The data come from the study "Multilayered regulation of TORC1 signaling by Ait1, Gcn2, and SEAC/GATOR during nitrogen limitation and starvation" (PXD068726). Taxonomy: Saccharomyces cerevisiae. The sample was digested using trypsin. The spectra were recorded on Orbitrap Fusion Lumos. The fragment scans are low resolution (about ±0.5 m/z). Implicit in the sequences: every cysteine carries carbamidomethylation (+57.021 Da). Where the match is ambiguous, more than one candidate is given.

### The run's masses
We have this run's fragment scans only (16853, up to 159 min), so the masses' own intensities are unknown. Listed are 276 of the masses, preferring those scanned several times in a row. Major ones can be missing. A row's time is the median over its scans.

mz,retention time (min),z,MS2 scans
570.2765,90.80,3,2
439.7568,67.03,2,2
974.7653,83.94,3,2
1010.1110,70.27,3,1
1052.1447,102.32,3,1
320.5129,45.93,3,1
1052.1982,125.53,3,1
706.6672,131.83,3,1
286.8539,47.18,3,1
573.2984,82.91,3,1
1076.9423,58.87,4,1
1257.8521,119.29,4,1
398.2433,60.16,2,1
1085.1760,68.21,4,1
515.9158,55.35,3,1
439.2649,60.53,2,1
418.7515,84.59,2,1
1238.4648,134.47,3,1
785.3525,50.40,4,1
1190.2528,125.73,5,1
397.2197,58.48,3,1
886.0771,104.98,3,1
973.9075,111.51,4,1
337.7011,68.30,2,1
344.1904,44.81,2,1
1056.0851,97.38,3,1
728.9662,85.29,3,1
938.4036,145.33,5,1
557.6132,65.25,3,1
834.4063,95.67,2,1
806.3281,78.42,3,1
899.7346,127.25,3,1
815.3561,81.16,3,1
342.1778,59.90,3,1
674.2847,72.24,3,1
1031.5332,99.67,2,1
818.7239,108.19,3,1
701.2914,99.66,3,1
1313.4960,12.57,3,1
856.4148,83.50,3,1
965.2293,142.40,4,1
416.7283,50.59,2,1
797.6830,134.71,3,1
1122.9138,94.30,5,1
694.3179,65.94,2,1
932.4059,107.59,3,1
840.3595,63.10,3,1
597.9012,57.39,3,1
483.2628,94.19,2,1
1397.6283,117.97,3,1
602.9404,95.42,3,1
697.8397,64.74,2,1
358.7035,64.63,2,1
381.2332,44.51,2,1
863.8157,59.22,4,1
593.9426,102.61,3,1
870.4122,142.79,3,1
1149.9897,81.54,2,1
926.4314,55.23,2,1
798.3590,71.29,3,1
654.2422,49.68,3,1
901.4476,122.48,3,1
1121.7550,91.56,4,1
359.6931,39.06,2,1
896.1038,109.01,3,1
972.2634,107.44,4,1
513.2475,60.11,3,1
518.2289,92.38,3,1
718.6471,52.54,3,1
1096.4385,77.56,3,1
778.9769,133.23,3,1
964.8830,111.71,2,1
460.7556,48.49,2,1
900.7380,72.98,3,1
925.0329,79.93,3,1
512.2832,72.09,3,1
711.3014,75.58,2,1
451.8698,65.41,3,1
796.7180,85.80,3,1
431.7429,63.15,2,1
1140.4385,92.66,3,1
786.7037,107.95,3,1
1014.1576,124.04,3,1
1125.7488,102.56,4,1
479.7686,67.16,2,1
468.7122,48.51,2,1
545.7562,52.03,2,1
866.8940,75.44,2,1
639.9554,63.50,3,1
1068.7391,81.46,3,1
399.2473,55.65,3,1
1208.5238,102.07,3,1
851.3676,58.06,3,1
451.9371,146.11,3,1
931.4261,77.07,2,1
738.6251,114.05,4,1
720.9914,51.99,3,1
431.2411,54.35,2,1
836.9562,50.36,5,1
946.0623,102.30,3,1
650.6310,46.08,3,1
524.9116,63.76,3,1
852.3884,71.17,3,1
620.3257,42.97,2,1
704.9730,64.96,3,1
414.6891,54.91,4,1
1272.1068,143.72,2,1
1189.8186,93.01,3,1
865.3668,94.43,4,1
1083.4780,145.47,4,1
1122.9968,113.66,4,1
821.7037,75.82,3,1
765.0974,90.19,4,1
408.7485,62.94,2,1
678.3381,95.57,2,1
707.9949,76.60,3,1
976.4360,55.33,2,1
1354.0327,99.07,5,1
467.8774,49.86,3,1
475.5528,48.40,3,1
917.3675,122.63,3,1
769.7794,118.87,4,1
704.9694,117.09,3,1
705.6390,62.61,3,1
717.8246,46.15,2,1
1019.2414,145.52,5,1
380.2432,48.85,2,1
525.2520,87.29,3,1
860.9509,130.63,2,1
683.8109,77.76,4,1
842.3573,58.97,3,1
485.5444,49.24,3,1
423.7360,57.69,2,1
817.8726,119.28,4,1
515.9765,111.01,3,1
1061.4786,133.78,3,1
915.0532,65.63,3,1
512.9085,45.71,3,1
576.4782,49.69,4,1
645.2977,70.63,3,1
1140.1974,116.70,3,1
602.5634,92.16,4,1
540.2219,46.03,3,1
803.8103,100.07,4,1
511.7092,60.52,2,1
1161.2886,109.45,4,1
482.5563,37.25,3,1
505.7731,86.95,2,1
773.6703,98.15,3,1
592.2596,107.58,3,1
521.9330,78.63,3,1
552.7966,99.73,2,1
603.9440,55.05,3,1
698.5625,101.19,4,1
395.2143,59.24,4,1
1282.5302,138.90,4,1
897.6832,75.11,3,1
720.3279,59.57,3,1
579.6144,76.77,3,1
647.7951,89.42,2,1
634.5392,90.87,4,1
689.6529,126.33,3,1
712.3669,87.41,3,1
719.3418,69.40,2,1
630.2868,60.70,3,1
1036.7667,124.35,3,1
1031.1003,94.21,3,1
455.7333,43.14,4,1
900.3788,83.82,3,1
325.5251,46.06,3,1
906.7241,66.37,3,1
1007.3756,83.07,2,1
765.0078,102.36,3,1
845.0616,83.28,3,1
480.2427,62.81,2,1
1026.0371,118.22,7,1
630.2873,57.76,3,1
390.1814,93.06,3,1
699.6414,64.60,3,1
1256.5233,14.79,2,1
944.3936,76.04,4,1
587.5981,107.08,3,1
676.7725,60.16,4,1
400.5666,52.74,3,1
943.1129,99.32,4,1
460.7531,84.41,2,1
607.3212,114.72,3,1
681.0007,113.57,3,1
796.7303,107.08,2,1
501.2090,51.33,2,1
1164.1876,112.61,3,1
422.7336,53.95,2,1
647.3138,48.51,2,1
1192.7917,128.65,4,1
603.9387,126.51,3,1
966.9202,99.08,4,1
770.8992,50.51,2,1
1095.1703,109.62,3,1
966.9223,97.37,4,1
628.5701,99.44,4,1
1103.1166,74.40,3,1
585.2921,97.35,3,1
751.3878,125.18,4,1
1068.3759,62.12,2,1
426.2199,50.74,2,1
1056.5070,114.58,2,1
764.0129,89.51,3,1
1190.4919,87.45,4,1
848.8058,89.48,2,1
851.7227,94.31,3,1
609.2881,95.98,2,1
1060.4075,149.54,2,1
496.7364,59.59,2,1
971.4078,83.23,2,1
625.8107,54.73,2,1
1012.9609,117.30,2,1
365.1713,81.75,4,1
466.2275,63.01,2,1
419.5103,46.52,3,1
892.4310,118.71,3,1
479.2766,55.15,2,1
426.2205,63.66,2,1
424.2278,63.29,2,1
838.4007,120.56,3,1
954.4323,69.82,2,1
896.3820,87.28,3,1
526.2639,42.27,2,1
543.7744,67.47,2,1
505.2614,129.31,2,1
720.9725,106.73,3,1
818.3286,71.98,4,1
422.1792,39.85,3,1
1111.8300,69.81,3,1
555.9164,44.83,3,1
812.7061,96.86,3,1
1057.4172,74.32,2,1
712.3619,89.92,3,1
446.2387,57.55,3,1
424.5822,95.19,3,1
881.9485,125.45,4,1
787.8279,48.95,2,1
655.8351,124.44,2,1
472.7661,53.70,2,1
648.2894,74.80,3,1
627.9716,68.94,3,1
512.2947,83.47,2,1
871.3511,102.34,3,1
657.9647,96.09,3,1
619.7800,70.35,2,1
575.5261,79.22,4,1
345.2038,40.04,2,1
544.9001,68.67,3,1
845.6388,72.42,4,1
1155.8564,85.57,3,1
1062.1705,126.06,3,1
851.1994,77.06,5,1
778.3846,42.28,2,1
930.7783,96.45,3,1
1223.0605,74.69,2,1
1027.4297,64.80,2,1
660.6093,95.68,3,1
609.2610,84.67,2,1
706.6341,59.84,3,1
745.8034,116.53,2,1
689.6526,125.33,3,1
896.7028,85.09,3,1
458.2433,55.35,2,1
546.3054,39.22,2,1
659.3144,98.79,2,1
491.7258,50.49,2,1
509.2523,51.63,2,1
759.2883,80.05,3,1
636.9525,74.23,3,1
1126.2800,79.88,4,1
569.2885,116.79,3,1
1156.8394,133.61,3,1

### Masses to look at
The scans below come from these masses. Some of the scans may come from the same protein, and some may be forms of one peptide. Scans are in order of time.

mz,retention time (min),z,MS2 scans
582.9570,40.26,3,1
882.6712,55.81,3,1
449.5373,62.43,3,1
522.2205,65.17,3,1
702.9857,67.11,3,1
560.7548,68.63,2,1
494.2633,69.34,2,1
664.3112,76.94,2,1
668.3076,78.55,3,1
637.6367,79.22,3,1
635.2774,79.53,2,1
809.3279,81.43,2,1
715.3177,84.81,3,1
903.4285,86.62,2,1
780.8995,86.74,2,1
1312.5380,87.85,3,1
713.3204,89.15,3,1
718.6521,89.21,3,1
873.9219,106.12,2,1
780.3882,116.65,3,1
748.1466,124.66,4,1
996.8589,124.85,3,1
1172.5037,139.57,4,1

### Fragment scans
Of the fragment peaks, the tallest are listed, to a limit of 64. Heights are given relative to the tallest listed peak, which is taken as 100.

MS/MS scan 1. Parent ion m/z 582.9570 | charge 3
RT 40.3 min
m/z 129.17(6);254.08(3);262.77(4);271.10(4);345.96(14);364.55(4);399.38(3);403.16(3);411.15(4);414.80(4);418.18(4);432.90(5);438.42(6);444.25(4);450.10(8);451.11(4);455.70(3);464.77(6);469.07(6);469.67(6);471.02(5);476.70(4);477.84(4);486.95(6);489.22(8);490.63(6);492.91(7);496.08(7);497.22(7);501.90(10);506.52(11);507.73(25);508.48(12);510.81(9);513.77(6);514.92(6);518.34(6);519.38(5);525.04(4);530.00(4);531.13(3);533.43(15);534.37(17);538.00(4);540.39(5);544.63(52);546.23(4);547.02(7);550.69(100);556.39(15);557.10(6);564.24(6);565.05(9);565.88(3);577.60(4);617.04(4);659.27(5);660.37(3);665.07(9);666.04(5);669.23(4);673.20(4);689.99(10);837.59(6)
Peptide matches:
#1 NRPRPS[+79.9663]GNEGAIRDK | 95%
Peak annotations: 271.10: b2; 345.96: b6-H3PO4++; 418.18: y3; 501.90: b14-H3PO4+++; 534.37: b14+++; 544.63: b9++; 550.69: prec-H3PO4+++; 659.27: y6; 665.07: b12++; 689.99: y13-H3PO4++

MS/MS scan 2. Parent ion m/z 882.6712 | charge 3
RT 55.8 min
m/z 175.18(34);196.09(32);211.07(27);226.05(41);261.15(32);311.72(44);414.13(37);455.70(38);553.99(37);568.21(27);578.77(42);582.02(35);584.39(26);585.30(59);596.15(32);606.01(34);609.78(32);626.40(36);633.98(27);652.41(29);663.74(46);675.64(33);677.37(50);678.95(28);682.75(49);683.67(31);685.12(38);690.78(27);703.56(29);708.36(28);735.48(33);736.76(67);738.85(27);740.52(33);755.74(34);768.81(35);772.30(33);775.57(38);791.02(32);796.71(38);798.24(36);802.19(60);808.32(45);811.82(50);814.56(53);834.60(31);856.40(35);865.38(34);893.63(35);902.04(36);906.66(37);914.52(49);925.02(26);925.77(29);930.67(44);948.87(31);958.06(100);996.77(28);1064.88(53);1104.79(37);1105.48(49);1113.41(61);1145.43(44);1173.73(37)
Peptide matches:
#1 SSS[+79.9663]PTLSTS[+79.9663]QNHNSEDNDDASHR | 15%
#2 SSS[+79.9663]PTLS[+79.9663]TSQNHNSEDNDDASHR | 10%
#3 SSS[+79.9663]PTLST[+79.9663]SQNHNSEDNDDASHR | 5%
#4 S[+79.9663]SS[+79.9663]PTLSTSQNHNSEDNDDASHR | 5%
The site of the modification is ambiguous.
Peak annotations, assuming the first: 175.18: y1; 568.21: y5-NH3; 585.30: y5; 755.74: y13++; 814.56: y7; 925.02: b17-H3PO4++; 1104.79: y19++; 1145.43: y10

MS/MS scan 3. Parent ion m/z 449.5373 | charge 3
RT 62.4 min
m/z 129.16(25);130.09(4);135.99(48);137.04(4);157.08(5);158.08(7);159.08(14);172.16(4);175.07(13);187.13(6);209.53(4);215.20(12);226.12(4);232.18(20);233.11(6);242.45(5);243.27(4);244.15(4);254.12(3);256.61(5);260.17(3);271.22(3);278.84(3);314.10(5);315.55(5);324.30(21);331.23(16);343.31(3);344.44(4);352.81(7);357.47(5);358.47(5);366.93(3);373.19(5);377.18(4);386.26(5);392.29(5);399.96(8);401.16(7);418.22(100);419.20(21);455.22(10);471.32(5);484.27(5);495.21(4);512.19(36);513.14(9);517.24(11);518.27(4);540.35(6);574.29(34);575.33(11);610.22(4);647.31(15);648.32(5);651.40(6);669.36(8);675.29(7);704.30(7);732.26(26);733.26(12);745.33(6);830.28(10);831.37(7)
Peptide matches:
#1 NRDS[+79.9663]GYGVSVGR | 99%
Peak annotations: 135.99: Y immonium; 158.08: y1-NH3; 175.07: y1; 232.18: y2; 254.12: b2-NH3; 256.61: b5-H3PO4++; 271.22: b2; 331.23: y3; 386.26: b3; 418.22: y4; 419.20: y4 M+1; 455.22: b4-H3PO4; 512.19: b5-H3PO4; 513.14: b5-H3PO4 M+1; 517.24: y5; 518.27: y5 M+1; 574.29: y6; 575.33: y6 M+1; 610.22: b5; 675.29: b6-H3PO4; 732.26: b7-H3PO4; 733.26: b7-H3PO4 M+1; 830.28: b7

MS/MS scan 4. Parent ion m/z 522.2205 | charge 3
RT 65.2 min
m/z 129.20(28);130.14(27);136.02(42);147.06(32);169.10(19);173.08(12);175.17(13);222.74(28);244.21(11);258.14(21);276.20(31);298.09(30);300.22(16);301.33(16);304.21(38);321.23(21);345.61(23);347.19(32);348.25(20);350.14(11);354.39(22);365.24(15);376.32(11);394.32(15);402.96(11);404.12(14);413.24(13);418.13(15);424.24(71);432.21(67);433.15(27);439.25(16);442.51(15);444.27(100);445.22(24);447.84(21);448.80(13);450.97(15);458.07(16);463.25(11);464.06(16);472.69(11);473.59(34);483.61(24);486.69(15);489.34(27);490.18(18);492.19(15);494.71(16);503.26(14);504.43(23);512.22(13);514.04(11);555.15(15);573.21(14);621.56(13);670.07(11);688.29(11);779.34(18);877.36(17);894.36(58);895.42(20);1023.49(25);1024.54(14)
Peptide matches:
#1 RFQYS[+79.9663]DDEPAEK | 99%
Peak annotations: 129.20: a1 or y1-H2O; 136.02: Y immonium; 147.06: y1; 222.74: y4++; 258.14: y2-H2O; 276.20: y2; 304.21: b2; 347.19: y3; 432.21: b3; 433.15: b3 M+1; 439.25: b6++; 444.27: y4; 445.22: y4 M+1; 447.84: b7-H3PO4++; 512.22: b8-H3PO4++; 573.21: y5; 688.29: y6; 779.34: b6-H3PO4; 877.36: b6; 894.36: b7-H3PO4; 895.42: b7-H3PO4 M+1

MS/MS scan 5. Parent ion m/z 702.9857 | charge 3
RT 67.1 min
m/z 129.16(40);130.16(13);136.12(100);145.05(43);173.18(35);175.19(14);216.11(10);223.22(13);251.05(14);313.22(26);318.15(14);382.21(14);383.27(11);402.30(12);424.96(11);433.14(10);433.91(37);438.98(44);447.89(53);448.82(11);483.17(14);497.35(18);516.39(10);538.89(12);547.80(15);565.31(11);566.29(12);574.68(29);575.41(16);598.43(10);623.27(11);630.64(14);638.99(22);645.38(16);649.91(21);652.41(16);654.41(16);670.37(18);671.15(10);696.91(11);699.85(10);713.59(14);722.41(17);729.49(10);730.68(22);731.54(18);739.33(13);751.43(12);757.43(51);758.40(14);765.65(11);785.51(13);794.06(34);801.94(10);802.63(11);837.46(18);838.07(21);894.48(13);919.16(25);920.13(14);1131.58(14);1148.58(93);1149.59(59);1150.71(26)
Peptide matches:
#1 TAYSGS[+79.9663]PSKPGNNNSYLNR | 80%
#2 TAYS[+79.9663]GSPSKPGNNNSYLNR | 10%
#3 TAYSGSPS[+79.9663]KPGNNNSYLNR | 10%
The site of the modification is ambiguous.
Peak annotations, assuming the first: 136.12: Y immonium; 145.05: a2; 173.18: b2; 175.19: y1; 318.15: b3-H2O; 402.30: y3; 565.31: y4; 574.68: y10++; 638.99: y11++; 652.41: y5; 670.37: prec-H3PO4+++; 765.65: y14-H3PO4++; 794.06: y15-H3PO4++; 837.46: y16-H3PO4++; 919.16: y17-H3PO4++; 1148.58: y10; 1149.59: y10 M+1

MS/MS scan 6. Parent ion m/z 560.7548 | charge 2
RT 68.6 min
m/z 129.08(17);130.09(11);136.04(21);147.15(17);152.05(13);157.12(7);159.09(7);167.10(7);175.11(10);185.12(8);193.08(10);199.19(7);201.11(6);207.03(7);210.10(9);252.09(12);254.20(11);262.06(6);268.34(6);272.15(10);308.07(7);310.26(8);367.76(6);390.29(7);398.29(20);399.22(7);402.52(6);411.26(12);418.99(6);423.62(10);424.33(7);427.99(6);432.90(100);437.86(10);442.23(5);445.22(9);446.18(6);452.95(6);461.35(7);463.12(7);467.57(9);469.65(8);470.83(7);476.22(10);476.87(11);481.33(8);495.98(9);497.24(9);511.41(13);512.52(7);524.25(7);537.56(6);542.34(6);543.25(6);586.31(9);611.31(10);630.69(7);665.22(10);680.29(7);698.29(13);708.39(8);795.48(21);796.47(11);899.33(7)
Peptide matches:
#1 ASS[+79.9663]PSSLTYK | 95%
Peak annotations: 129.08: y1-H2O; 136.04: Y immonium; 147.15: y1; 159.09: b2; 308.07: b3-H2O; 310.26: y2; 398.29: y7++; 411.26: y3; 432.90: y8-H3PO4++; 524.25: y4; 611.31: y5; 698.29: y6; 795.48: y7; 796.47: y7 M+1

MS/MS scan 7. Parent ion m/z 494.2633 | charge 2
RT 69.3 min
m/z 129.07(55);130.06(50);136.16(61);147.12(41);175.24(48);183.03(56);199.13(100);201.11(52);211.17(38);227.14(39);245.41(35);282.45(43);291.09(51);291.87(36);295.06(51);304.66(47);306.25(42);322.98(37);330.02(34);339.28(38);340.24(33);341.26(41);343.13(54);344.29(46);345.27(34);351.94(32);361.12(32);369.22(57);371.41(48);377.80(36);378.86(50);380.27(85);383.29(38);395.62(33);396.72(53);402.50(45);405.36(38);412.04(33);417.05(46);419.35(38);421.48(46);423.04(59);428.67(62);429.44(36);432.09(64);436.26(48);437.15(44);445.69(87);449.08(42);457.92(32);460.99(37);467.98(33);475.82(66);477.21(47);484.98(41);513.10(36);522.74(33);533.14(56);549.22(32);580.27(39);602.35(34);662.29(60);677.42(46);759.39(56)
Peptide matches: unidentified

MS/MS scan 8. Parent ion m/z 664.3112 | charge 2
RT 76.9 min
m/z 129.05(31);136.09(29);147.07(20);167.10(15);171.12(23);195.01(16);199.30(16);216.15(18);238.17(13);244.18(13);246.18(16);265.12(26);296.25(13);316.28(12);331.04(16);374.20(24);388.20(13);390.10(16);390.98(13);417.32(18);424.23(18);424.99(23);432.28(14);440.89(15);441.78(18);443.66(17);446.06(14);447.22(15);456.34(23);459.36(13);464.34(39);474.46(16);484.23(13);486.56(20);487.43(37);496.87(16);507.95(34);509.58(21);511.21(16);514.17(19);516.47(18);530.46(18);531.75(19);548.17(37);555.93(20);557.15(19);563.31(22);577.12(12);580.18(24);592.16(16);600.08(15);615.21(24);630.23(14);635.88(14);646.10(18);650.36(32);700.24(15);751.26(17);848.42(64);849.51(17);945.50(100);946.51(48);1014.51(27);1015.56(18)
Peptide matches:
#1 TNPS[+79.9663]PTYIQAR | 98%
Peak annotations: 136.09: Y immonium; 216.15: b2; 246.18: y2; 296.25: b3-NH3; 374.20: y3; 424.99: y7++; 487.43: y4; 507.95: y9-H3PO4++; 577.12: b5; 580.18: b6-H3PO4; 650.36: y5; 751.26: y6; 848.42: y7; 849.51: y7 M+1; 1014.51: y9-H3PO4

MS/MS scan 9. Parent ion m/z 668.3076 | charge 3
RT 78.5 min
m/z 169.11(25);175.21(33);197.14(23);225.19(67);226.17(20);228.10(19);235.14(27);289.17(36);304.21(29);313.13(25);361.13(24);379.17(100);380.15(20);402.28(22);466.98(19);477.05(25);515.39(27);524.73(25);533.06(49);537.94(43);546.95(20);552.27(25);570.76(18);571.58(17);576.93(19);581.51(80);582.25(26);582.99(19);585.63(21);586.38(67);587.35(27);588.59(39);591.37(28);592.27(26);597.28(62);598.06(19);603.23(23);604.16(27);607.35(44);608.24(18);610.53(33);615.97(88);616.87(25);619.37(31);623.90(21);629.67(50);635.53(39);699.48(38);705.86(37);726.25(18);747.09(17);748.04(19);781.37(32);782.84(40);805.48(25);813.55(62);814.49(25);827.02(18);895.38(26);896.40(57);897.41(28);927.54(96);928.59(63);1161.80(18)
Peptide matches:
#1 HSAT[+79.9663]PTS[+79.9663]PHNNIALINR | 80%
#2 HS[+79.9663]ATPTS[+79.9663]PHNNIALINR | 10%
The site of the modification is ambiguous.
Peak annotations, assuming the first: 175.21: y1; 197.14: a2; 225.19: b2; 289.17: y2; 379.17: b4-H3PO4; 380.15: b4-H3PO4 M+1; 402.28: y3; 515.39: y4; 533.06: y9++; 546.95: b10-H3PO4++; 581.51: y10++; 586.38: y5; 587.35: y5 M+1; 610.53: b16+++; 615.97: y11-H3PO4++; 635.53: prec-H3PO4+++; 699.48: y6; 805.48: y14-H3PO4++; 813.55: y7; 814.49: y7 M+1; 927.54: y8; 928.59: y8 M+1; 1161.80: y10

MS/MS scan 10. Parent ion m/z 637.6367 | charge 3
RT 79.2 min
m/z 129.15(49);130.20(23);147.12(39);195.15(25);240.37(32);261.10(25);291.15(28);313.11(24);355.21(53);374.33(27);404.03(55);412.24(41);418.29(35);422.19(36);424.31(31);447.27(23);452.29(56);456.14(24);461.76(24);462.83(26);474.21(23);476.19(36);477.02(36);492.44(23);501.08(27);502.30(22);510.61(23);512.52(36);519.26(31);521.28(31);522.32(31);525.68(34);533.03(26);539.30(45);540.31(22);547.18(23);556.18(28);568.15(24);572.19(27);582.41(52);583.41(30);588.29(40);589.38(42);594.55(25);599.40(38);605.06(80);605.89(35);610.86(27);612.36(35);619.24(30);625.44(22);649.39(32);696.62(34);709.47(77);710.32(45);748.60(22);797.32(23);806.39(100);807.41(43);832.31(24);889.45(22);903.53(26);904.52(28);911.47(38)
Peptide matches:
#1 RRPS[+79.9663]DDNELVLNMSGK | 99%
Peak annotations: 129.15: a1 or y1-H2O; 147.12: y1; 240.37: b4-H3PO4++; 291.15: y3; 313.11: b2; 355.21: b6-H3PO4++; 412.24: b7-H3PO4++; 422.19: y4; 525.68: b8++; 582.41: b9++; 605.06: prec-H3PO4+++; 649.39: y6; 696.62: b12-H3PO4++; 748.60: y7

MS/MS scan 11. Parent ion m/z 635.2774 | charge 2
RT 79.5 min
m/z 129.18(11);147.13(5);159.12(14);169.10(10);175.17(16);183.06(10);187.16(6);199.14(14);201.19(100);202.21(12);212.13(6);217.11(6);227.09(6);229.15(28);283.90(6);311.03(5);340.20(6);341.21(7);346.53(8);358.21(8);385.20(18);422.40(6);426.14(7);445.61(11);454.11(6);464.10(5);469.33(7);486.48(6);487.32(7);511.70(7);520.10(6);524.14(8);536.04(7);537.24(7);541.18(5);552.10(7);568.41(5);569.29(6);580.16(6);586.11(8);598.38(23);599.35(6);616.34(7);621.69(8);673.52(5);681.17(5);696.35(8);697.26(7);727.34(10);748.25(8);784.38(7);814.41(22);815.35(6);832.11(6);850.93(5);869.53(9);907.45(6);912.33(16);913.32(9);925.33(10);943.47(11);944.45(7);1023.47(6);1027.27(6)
Peptide matches:
#1 DLESEGSS[+79.9663]PIR | 95%
Peak annotations: 175.17: y1; 201.19: a2; 229.15: b2; 340.20: b3-H2O; 358.21: b3; 385.20: y3; 598.38: y6-H3PO4; 599.35: y6-H3PO4 M+1; 696.35: y6; 727.34: y7-H3PO4; 814.41: y8-H3PO4; 815.35: y8-H3PO4 M+1; 912.33: y8; 913.32: y8 M+1; 943.47: y9-H3PO4; 944.45: y9-H3PO4 M+1; 1023.47: y9-H2O

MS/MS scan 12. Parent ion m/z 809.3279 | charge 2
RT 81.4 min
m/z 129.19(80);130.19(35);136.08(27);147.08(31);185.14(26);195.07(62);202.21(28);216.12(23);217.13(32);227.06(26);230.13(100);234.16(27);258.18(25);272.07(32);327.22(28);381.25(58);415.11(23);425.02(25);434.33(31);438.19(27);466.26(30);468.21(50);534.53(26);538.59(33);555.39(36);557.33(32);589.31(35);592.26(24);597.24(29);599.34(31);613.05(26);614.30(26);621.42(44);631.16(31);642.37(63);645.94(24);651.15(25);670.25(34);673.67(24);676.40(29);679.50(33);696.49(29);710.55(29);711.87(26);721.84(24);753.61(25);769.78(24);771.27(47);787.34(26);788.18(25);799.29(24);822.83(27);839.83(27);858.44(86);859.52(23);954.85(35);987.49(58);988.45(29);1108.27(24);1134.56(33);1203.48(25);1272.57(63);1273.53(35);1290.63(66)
Peptide matches:
#1 TQSS[+79.9663]FESESSSFSK | 55%
#2 TQS[+79.9663]SFESESSSFSK | 45%
The site of the modification is ambiguous.
Peak annotations, assuming the first: 129.19: y1-H2O; 147.08: y1; 202.21: a2; 216.12: y2-H2O; 230.13: b2; 234.16: y2; 381.25: y3; 466.26: b4-H2O; 468.21: y4; 555.39: y5; 631.16: b5; 642.37: y6; 645.94: y12-H3PO4++; 771.27: y7; 858.44: y8; 859.52: y8 M+1; 987.49: y9; 988.45: y9 M+1; 1134.56: y10; 1203.48: y11-H3PO4; 1290.63: y12-H3PO4

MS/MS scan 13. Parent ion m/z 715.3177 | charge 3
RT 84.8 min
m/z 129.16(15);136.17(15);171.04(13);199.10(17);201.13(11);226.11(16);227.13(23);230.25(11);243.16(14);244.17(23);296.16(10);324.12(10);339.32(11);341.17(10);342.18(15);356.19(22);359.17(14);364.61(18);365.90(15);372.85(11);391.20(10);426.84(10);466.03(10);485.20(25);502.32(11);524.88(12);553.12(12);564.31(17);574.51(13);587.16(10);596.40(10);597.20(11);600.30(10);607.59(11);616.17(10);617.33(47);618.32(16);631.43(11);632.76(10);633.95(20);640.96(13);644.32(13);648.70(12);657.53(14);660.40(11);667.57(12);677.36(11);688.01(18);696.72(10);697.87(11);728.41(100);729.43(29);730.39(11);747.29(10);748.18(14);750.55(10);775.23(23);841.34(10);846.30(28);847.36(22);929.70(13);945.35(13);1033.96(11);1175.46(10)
Peptide matches:
#1 NEHS[+79.9663]NLAVEDNIPEEEPK | 99%
Peak annotations: 129.16: y1-H2O; 227.13: y2-NH3 or b2-NH3; 244.17: y2 or b2; 339.32: b6-H3PO4++; 356.19: y3-NH3; 485.20: y4-NH3; 502.32: y4; 564.31: b5-H3PO4; 600.30: y10++; 631.43: y5; 677.36: b6-H3PO4 or y17+++; 728.41: y6; 729.43: y6 M+1; 775.23: b6; 841.34: y7; 846.30: b7; 945.35: b8

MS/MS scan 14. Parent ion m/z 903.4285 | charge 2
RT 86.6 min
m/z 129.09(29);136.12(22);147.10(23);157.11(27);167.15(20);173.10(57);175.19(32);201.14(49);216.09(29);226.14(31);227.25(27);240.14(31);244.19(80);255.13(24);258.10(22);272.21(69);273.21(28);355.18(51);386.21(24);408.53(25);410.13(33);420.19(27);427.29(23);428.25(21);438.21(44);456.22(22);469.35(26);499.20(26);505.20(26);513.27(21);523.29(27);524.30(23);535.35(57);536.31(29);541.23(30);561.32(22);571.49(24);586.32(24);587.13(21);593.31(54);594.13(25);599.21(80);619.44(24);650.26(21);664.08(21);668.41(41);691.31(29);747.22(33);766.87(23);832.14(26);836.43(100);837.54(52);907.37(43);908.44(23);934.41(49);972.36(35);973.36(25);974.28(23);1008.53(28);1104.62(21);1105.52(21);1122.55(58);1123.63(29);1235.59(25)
Peptide matches:
#1 SLGTNINTAPAS[+79.9663]PEEPK | 99%
Peak annotations: 129.09: y1-H2O; 147.10: y1; 173.10: a2; 201.14: b2; 226.14: y2-H2O; 240.14: b3-H2O; 244.19: y2; 258.10: b3; 355.18: y3-H2O; 456.22: b5-NH3; 586.32: b6; 599.21: y5; 668.41: y6-H3PO4; 836.43: y8-H3PO4; 837.54: y8-H3PO4 M+1; 907.37: y9-H3PO4; 908.44: y9-H3PO4 M+1; 934.41: y8; 1008.53: y10-H3PO4; 1122.55: y11-H3PO4; 1123.63: y11-H3PO4 M+1; 1235.59: y12-H3PO4

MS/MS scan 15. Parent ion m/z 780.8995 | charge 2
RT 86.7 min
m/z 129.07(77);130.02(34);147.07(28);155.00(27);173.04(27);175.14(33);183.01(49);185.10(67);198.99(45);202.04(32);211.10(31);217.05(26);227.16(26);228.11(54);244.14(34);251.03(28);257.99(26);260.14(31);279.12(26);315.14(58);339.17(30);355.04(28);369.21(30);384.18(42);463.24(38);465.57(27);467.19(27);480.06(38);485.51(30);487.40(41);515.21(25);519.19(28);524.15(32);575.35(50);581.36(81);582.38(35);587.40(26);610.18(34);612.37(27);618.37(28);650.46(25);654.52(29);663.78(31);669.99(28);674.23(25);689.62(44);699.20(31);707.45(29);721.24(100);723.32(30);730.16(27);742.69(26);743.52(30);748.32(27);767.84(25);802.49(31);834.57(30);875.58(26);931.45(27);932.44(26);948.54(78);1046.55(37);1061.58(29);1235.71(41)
Peptide matches:
#1 INSSLNIAS[+79.9663]PSHLK | 95%
Peak annotations: 129.07: y1-H2O; 147.07: y1; 211.10: b2-NH3; 228.11: b2; 260.14: y2; 315.14: b3; 384.18: b4-H2O; 467.19: y4-NH3 or y8++; 515.21: b5; 524.15: y9++; 581.36: y5; 582.38: y5 M+1; 612.37: b6-NH3; 618.37: y12-H3PO4++; 650.46: y6-H3PO4; 748.32: y6; 834.57: y8-H3PO4; 948.54: y9-H3PO4; 1046.55: y9; 1061.58: y10-H3PO4; 1235.71: y12-H3PO4

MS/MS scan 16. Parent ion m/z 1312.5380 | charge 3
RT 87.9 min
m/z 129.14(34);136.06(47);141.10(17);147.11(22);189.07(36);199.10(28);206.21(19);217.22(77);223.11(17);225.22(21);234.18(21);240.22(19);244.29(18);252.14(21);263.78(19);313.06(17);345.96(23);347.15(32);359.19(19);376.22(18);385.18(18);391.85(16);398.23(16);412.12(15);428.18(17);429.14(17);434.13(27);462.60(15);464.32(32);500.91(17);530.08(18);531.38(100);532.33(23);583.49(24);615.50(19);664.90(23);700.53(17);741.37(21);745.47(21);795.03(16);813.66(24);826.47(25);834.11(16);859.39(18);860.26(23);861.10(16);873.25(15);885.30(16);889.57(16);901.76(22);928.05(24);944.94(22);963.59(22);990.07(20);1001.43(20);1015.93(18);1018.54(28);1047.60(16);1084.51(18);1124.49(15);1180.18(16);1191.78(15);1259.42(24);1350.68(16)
Peptide matches:
#1 SEESYYAQNDVGQKGEEEQDGES[+79.9663]GGYEDNEPSISK with an M+1 precursor | 55%
#2 SEES[+79.9663]YYAQNDVGQKGEEEQDGESGGYEDNEPSISK with an M+1 precursor | 25%
The site of the modification is ambiguous.
Peak annotations, assuming the first: 129.14: y1-H2O; 136.06: Y immonium; 147.11: y1; 189.07: a2; 199.10: b2-H2O; 234.18: y2; 345.96: b3; 347.15: y3; 434.13: y4; 531.38: y5; 532.33: y5 M+1; 741.37: b6-H2O; 889.57: y8; 1001.43: y9-NH3; 1018.54: y9

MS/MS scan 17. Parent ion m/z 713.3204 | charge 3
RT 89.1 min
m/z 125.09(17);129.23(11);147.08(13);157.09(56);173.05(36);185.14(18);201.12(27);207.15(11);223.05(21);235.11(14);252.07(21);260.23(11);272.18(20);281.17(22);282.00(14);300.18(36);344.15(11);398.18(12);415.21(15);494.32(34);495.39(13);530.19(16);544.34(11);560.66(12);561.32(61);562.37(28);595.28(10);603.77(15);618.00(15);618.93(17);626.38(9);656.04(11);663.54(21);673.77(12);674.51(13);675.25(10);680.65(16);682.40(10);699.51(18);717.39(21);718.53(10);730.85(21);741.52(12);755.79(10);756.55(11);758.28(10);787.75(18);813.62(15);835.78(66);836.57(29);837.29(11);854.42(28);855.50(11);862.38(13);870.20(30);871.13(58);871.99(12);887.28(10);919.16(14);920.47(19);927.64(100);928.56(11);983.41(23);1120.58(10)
Peptide matches:
#1 S[+79.9663]MVDDIYNHETASTPHIK | 99%
Peak annotations: 147.08: y1; 201.12: b2-H3PO4; 260.23: y2; 300.18: b3-H3PO4; 398.18: b3; 415.21: b4-H3PO4; 494.32: y4; 495.39: y4 M+1; 530.19: b5-H3PO4; 560.66: y10++; 595.28: y5; 618.00: y11++; 680.65: prec-H3PO4+++; 682.40: y6; 699.51: y12++; 755.79: y13++; 813.62: y14++; 854.42: y8; 855.50: y8 M+1; 871.13: y15++; 920.47: y16++ or b8-H3PO4; 983.41: y9; 1120.58: y10

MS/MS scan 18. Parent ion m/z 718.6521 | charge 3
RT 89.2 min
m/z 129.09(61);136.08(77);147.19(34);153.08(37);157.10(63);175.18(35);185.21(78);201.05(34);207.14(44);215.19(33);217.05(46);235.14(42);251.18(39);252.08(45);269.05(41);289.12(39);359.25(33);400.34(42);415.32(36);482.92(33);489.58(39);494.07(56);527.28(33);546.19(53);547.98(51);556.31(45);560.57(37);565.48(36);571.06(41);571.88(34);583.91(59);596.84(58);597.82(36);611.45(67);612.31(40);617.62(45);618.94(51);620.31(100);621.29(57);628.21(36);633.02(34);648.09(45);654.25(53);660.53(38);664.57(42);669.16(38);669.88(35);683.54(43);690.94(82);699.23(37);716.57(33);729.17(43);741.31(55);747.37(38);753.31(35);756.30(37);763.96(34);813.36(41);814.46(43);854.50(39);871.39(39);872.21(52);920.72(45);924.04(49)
Relative to scan 17, the neutral mass is about 16.00 Da heavier. Shared peaks include that scan's y1, y8 and y14++.
Peptide matches:
#1 S[+79.9663]M[+15.9949]VDDIYNHETASTPHIK | 98%
Peak annotations: 136.08: Y immonium; 147.19: y1; 753.31: y7; 813.36: y14++; 854.50: y8; 920.72: y16++

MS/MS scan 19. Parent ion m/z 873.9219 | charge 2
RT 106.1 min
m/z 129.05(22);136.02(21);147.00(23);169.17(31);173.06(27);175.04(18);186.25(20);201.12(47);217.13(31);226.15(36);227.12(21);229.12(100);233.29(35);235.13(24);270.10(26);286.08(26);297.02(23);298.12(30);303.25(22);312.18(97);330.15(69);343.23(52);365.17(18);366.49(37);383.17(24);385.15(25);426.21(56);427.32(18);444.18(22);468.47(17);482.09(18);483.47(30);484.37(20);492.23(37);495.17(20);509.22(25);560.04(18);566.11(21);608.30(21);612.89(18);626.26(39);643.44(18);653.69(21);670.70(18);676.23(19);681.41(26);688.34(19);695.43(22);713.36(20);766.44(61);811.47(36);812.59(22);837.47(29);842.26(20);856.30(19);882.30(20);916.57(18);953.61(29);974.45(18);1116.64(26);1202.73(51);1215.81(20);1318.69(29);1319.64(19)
Peptide matches:
#1 LDTVSDYAASVTT[+79.9663]PVK | 60%
#2 LDTVSDYAASVT[+79.9663]TPVK | 35%
The site of the modification is ambiguous.
Peak annotations, assuming the first: 129.05: y1-H2O; 136.02: Y immonium; 147.00: y1; 201.12: a2; 229.12: b2; 312.18: b3-H2O; 330.15: b3; 343.23: y3; 426.21: y4-H3PO4; 427.32: y4-H3PO4 M+1; 608.30: y5-NH3; 626.26: y6-H3PO4; 713.36: y7-H3PO4; 766.44: a7; 811.47: y7; 812.59: y7 M+1; 882.30: y8; 953.61: y9; 1116.64: y10; 1318.69: y12

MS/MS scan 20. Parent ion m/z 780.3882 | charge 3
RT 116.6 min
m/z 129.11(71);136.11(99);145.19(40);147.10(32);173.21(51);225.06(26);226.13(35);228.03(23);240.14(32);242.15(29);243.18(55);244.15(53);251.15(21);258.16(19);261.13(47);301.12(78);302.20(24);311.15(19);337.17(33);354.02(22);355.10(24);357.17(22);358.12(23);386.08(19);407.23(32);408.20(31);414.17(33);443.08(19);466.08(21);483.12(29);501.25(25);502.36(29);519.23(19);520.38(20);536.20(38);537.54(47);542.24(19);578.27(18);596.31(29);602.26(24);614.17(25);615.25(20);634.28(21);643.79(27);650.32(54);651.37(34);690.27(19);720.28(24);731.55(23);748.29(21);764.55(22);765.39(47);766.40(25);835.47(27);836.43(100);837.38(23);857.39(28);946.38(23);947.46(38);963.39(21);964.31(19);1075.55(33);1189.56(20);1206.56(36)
Peptide matches:
#1 TAQLSLQDYLNQQANN[+0.9840]QFNK | 50%
#2 TAQLSLQDYLNQQAN[+0.9840]NQFNK | 30%
#3 TAQLSLQDYLNQQANNQ[+0.9840]FNK | 15%
The site of the modification is ambiguous.
Peak annotations, assuming the first: 129.11: y1-H2O; 136.11: Y immonium; 145.19: a2; 147.10: y1; 173.21: b2; 243.18: y2-H2O; 251.15: b5++; 261.13: y2; 301.12: b3; 408.20: y3; 414.17: b4; 501.25: b5; 519.23: y4-NH3; 536.20: y4; 596.31: b6-H2O; 634.28: y5-NH3; 748.29: y6-NH3; 765.39: y6; 766.40: y6 M+1; 836.43: y7; 837.38: y7 M+1; 857.39: b8; 946.38: y8-H2O; 947.46: y8-NH3; 963.39: y16++; 1189.56: y10-NH3; 1206.56: y10

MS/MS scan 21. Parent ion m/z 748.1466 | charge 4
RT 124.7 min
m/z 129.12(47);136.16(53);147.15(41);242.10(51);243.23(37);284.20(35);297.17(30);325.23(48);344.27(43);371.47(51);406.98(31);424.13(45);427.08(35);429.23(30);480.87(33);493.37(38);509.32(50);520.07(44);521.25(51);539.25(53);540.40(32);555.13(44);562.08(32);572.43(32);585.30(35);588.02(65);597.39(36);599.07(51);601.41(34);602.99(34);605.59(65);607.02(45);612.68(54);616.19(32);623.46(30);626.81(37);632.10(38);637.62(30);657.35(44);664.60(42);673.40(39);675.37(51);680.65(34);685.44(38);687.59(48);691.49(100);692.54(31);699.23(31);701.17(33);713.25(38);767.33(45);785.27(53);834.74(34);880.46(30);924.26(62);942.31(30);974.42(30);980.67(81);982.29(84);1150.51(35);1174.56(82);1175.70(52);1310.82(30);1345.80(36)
Peptide matches:
#1 LQTVSQQIQPPLNVST[+79.9663]PPPGIFGPQHK with an M+1 precursor | 40%
#2 LQTVSQQIQPPLNVS[+79.9663]TPPPGIFGPQHK with an M+1 precursor | 35%
#3 LQT[+79.9663]VSQQIQPPLNVSTPPPGIFGPQHK with an M+1 precursor | 10%
#4 LQTVS[+79.9663]QQIQPPLNVSTPPPGIFGPQHK with an M+1 precursor | 5%
The site of the modification is ambiguous.
Peak annotations, assuming the first: 147.15: y1; 242.10: b2; 284.20: y2; 509.32: y4; 657.35: b6; 713.25: y6; 785.27: b7; 980.67: y9; 982.29: y18++; 1174.56: y11; 1175.70: y11 M+1

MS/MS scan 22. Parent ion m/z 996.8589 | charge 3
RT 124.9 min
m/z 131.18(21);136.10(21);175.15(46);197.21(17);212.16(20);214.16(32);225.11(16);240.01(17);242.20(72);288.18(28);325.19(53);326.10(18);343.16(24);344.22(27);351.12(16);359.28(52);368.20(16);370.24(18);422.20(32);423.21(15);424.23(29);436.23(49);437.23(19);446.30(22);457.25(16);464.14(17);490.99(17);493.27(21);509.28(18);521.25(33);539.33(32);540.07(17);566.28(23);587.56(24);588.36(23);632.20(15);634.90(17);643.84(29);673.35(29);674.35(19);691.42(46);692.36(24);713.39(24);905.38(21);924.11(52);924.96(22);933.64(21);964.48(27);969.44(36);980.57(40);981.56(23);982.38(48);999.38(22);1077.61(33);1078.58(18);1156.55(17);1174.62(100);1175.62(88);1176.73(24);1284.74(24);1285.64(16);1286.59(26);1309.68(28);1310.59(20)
Peptide matches:
#1 LQTVSQQIQPPLNVST[+79.9663]PPPGIFGPQHK | 60%
#2 LQTVSQQIQPPLNVS[+79.9663]TPPPGIFGPQHK | 25%
The site of the modification is ambiguous.
Peak annotations, assuming the first: 214.16: a2; 225.11: b2-NH3; 242.20: b2; 325.19: b3-H2O; 343.16: b3; 424.23: b4-H2O; 490.99: y9++; 509.28: y4; 539.33: y10++; 566.28: y5; 713.39: y6; 933.64: y17++; 964.48: prec-H3PO4+++; 980.57: y9; 981.56: y9 M+1; 982.38: y18++; 1077.61: y10; 1078.58: y10 M+1; 1156.55: y11-H2O; 1174.62: y11; 1175.62: y11 M+1

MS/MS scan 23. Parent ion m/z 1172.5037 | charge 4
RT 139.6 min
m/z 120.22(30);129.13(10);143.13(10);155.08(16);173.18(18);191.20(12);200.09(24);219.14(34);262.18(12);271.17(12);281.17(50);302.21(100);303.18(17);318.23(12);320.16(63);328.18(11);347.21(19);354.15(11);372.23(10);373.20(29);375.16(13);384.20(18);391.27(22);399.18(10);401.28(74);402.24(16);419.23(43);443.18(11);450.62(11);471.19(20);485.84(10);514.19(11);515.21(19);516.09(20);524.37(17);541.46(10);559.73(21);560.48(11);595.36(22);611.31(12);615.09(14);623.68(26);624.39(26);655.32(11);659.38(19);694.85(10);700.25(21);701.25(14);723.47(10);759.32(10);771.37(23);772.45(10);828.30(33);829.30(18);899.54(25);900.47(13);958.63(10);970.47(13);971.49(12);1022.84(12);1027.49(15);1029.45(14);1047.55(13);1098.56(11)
Peptide matches: not identified

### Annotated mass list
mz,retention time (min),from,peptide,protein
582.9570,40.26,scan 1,NRPRPS[+79.9663]GNEGAIRDK,STM1
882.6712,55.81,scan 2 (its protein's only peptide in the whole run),SSS[+79.9663]PTLSTS[+79.9663]QNHNSEDNDDASHR (only a guess),"REC107, if the peptide is right (rests on one peptide)"
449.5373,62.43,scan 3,NRDS[+79.9663]GYGVSVGR,HOM2
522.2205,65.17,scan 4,RFQYS[+79.9663]DDEPAEK,POM152
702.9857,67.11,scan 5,TAYSGS[+79.9663]PSKPGNNNSYLNR (site uncertain),IQG1
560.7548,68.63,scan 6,ASS[+79.9663]PSSLTYK,HHO1
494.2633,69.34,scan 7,unassigned,-
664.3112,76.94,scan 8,TNPS[+79.9663]PTYIQAR,DSF2
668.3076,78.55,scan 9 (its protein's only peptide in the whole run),HSAT[+79.9663]PTS[+79.9663]PHNNIALINR (site uncertain),AVO2 (rests on one peptide)
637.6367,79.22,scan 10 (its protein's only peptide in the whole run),RRPS[+79.9663]DDNELVLNMSGK,CWC24 (rests on one peptide)
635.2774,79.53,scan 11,DLESEGSS[+79.9663]PIR,DSF2
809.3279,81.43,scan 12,TQSS[+79.9663]FESESSSFSK (site uncertain),DSF2
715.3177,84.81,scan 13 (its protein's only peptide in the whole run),NEHS[+79.9663]NLAVEDNIPEEEPK,RCO1 (rests on one peptide)
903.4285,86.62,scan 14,SLGTNINTAPAS[+79.9663]PEEPK,IQG1
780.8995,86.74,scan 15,INSSLNIAS[+79.9663]PSHLK,IQG1
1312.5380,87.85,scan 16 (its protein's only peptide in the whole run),SEESYYAQNDVGQKGEEEQDGES[+79.9663]GGYEDNEPSISK with an M+1 precursor (uncertain),"IES2, if the peptide is right (rests on one peptide)"
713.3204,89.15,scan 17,S[+79.9663]MVDDIYNHETASTPHIK,YGR237C
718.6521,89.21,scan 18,S[+79.9663]M[+15.9949]VDDIYNHETASTPHIK,YGR237C
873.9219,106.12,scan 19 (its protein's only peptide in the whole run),LDTVSDYAASVTT[+79.9663]PVK (site uncertain),SPC105 (rests on one peptide)
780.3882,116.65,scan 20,TAQLSLQDYLNQQANN[+0.9840]QFNK (site uncertain),STM1
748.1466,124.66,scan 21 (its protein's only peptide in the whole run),LQTVSQQIQPPLNVST[+79.9663]PPPGIFGPQHK with an M+1 precursor (site uncertain),MOT2 (rests on one peptide)
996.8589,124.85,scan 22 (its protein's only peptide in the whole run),LQTVSQQIQPPLNVST[+79.9663]PPPGIFGPQHK (site uncertain),MOT2 (rests on one peptide)
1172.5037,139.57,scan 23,unassigned,-

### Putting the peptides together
- Scans 1 and 20: 2 peptides of Suppressor protein STM1 (STM1, P39015). These scans cover residues 50-64 and 146-165 of its 273 residues.
- Scans 5, 14 and 15: 3 peptides of Ras GTPase-activating-like protein IQG1 (IQG1, Q12280). These scans cover residues 2-20, 41-54 and 257-273 of its 1495 residues.
- Scans 8, 11 and 12: 3 peptides of Protein DSF2 (DSF2, P38213). These scans cover residues 119-129, 304-317 and 388-398 of its 736 residues.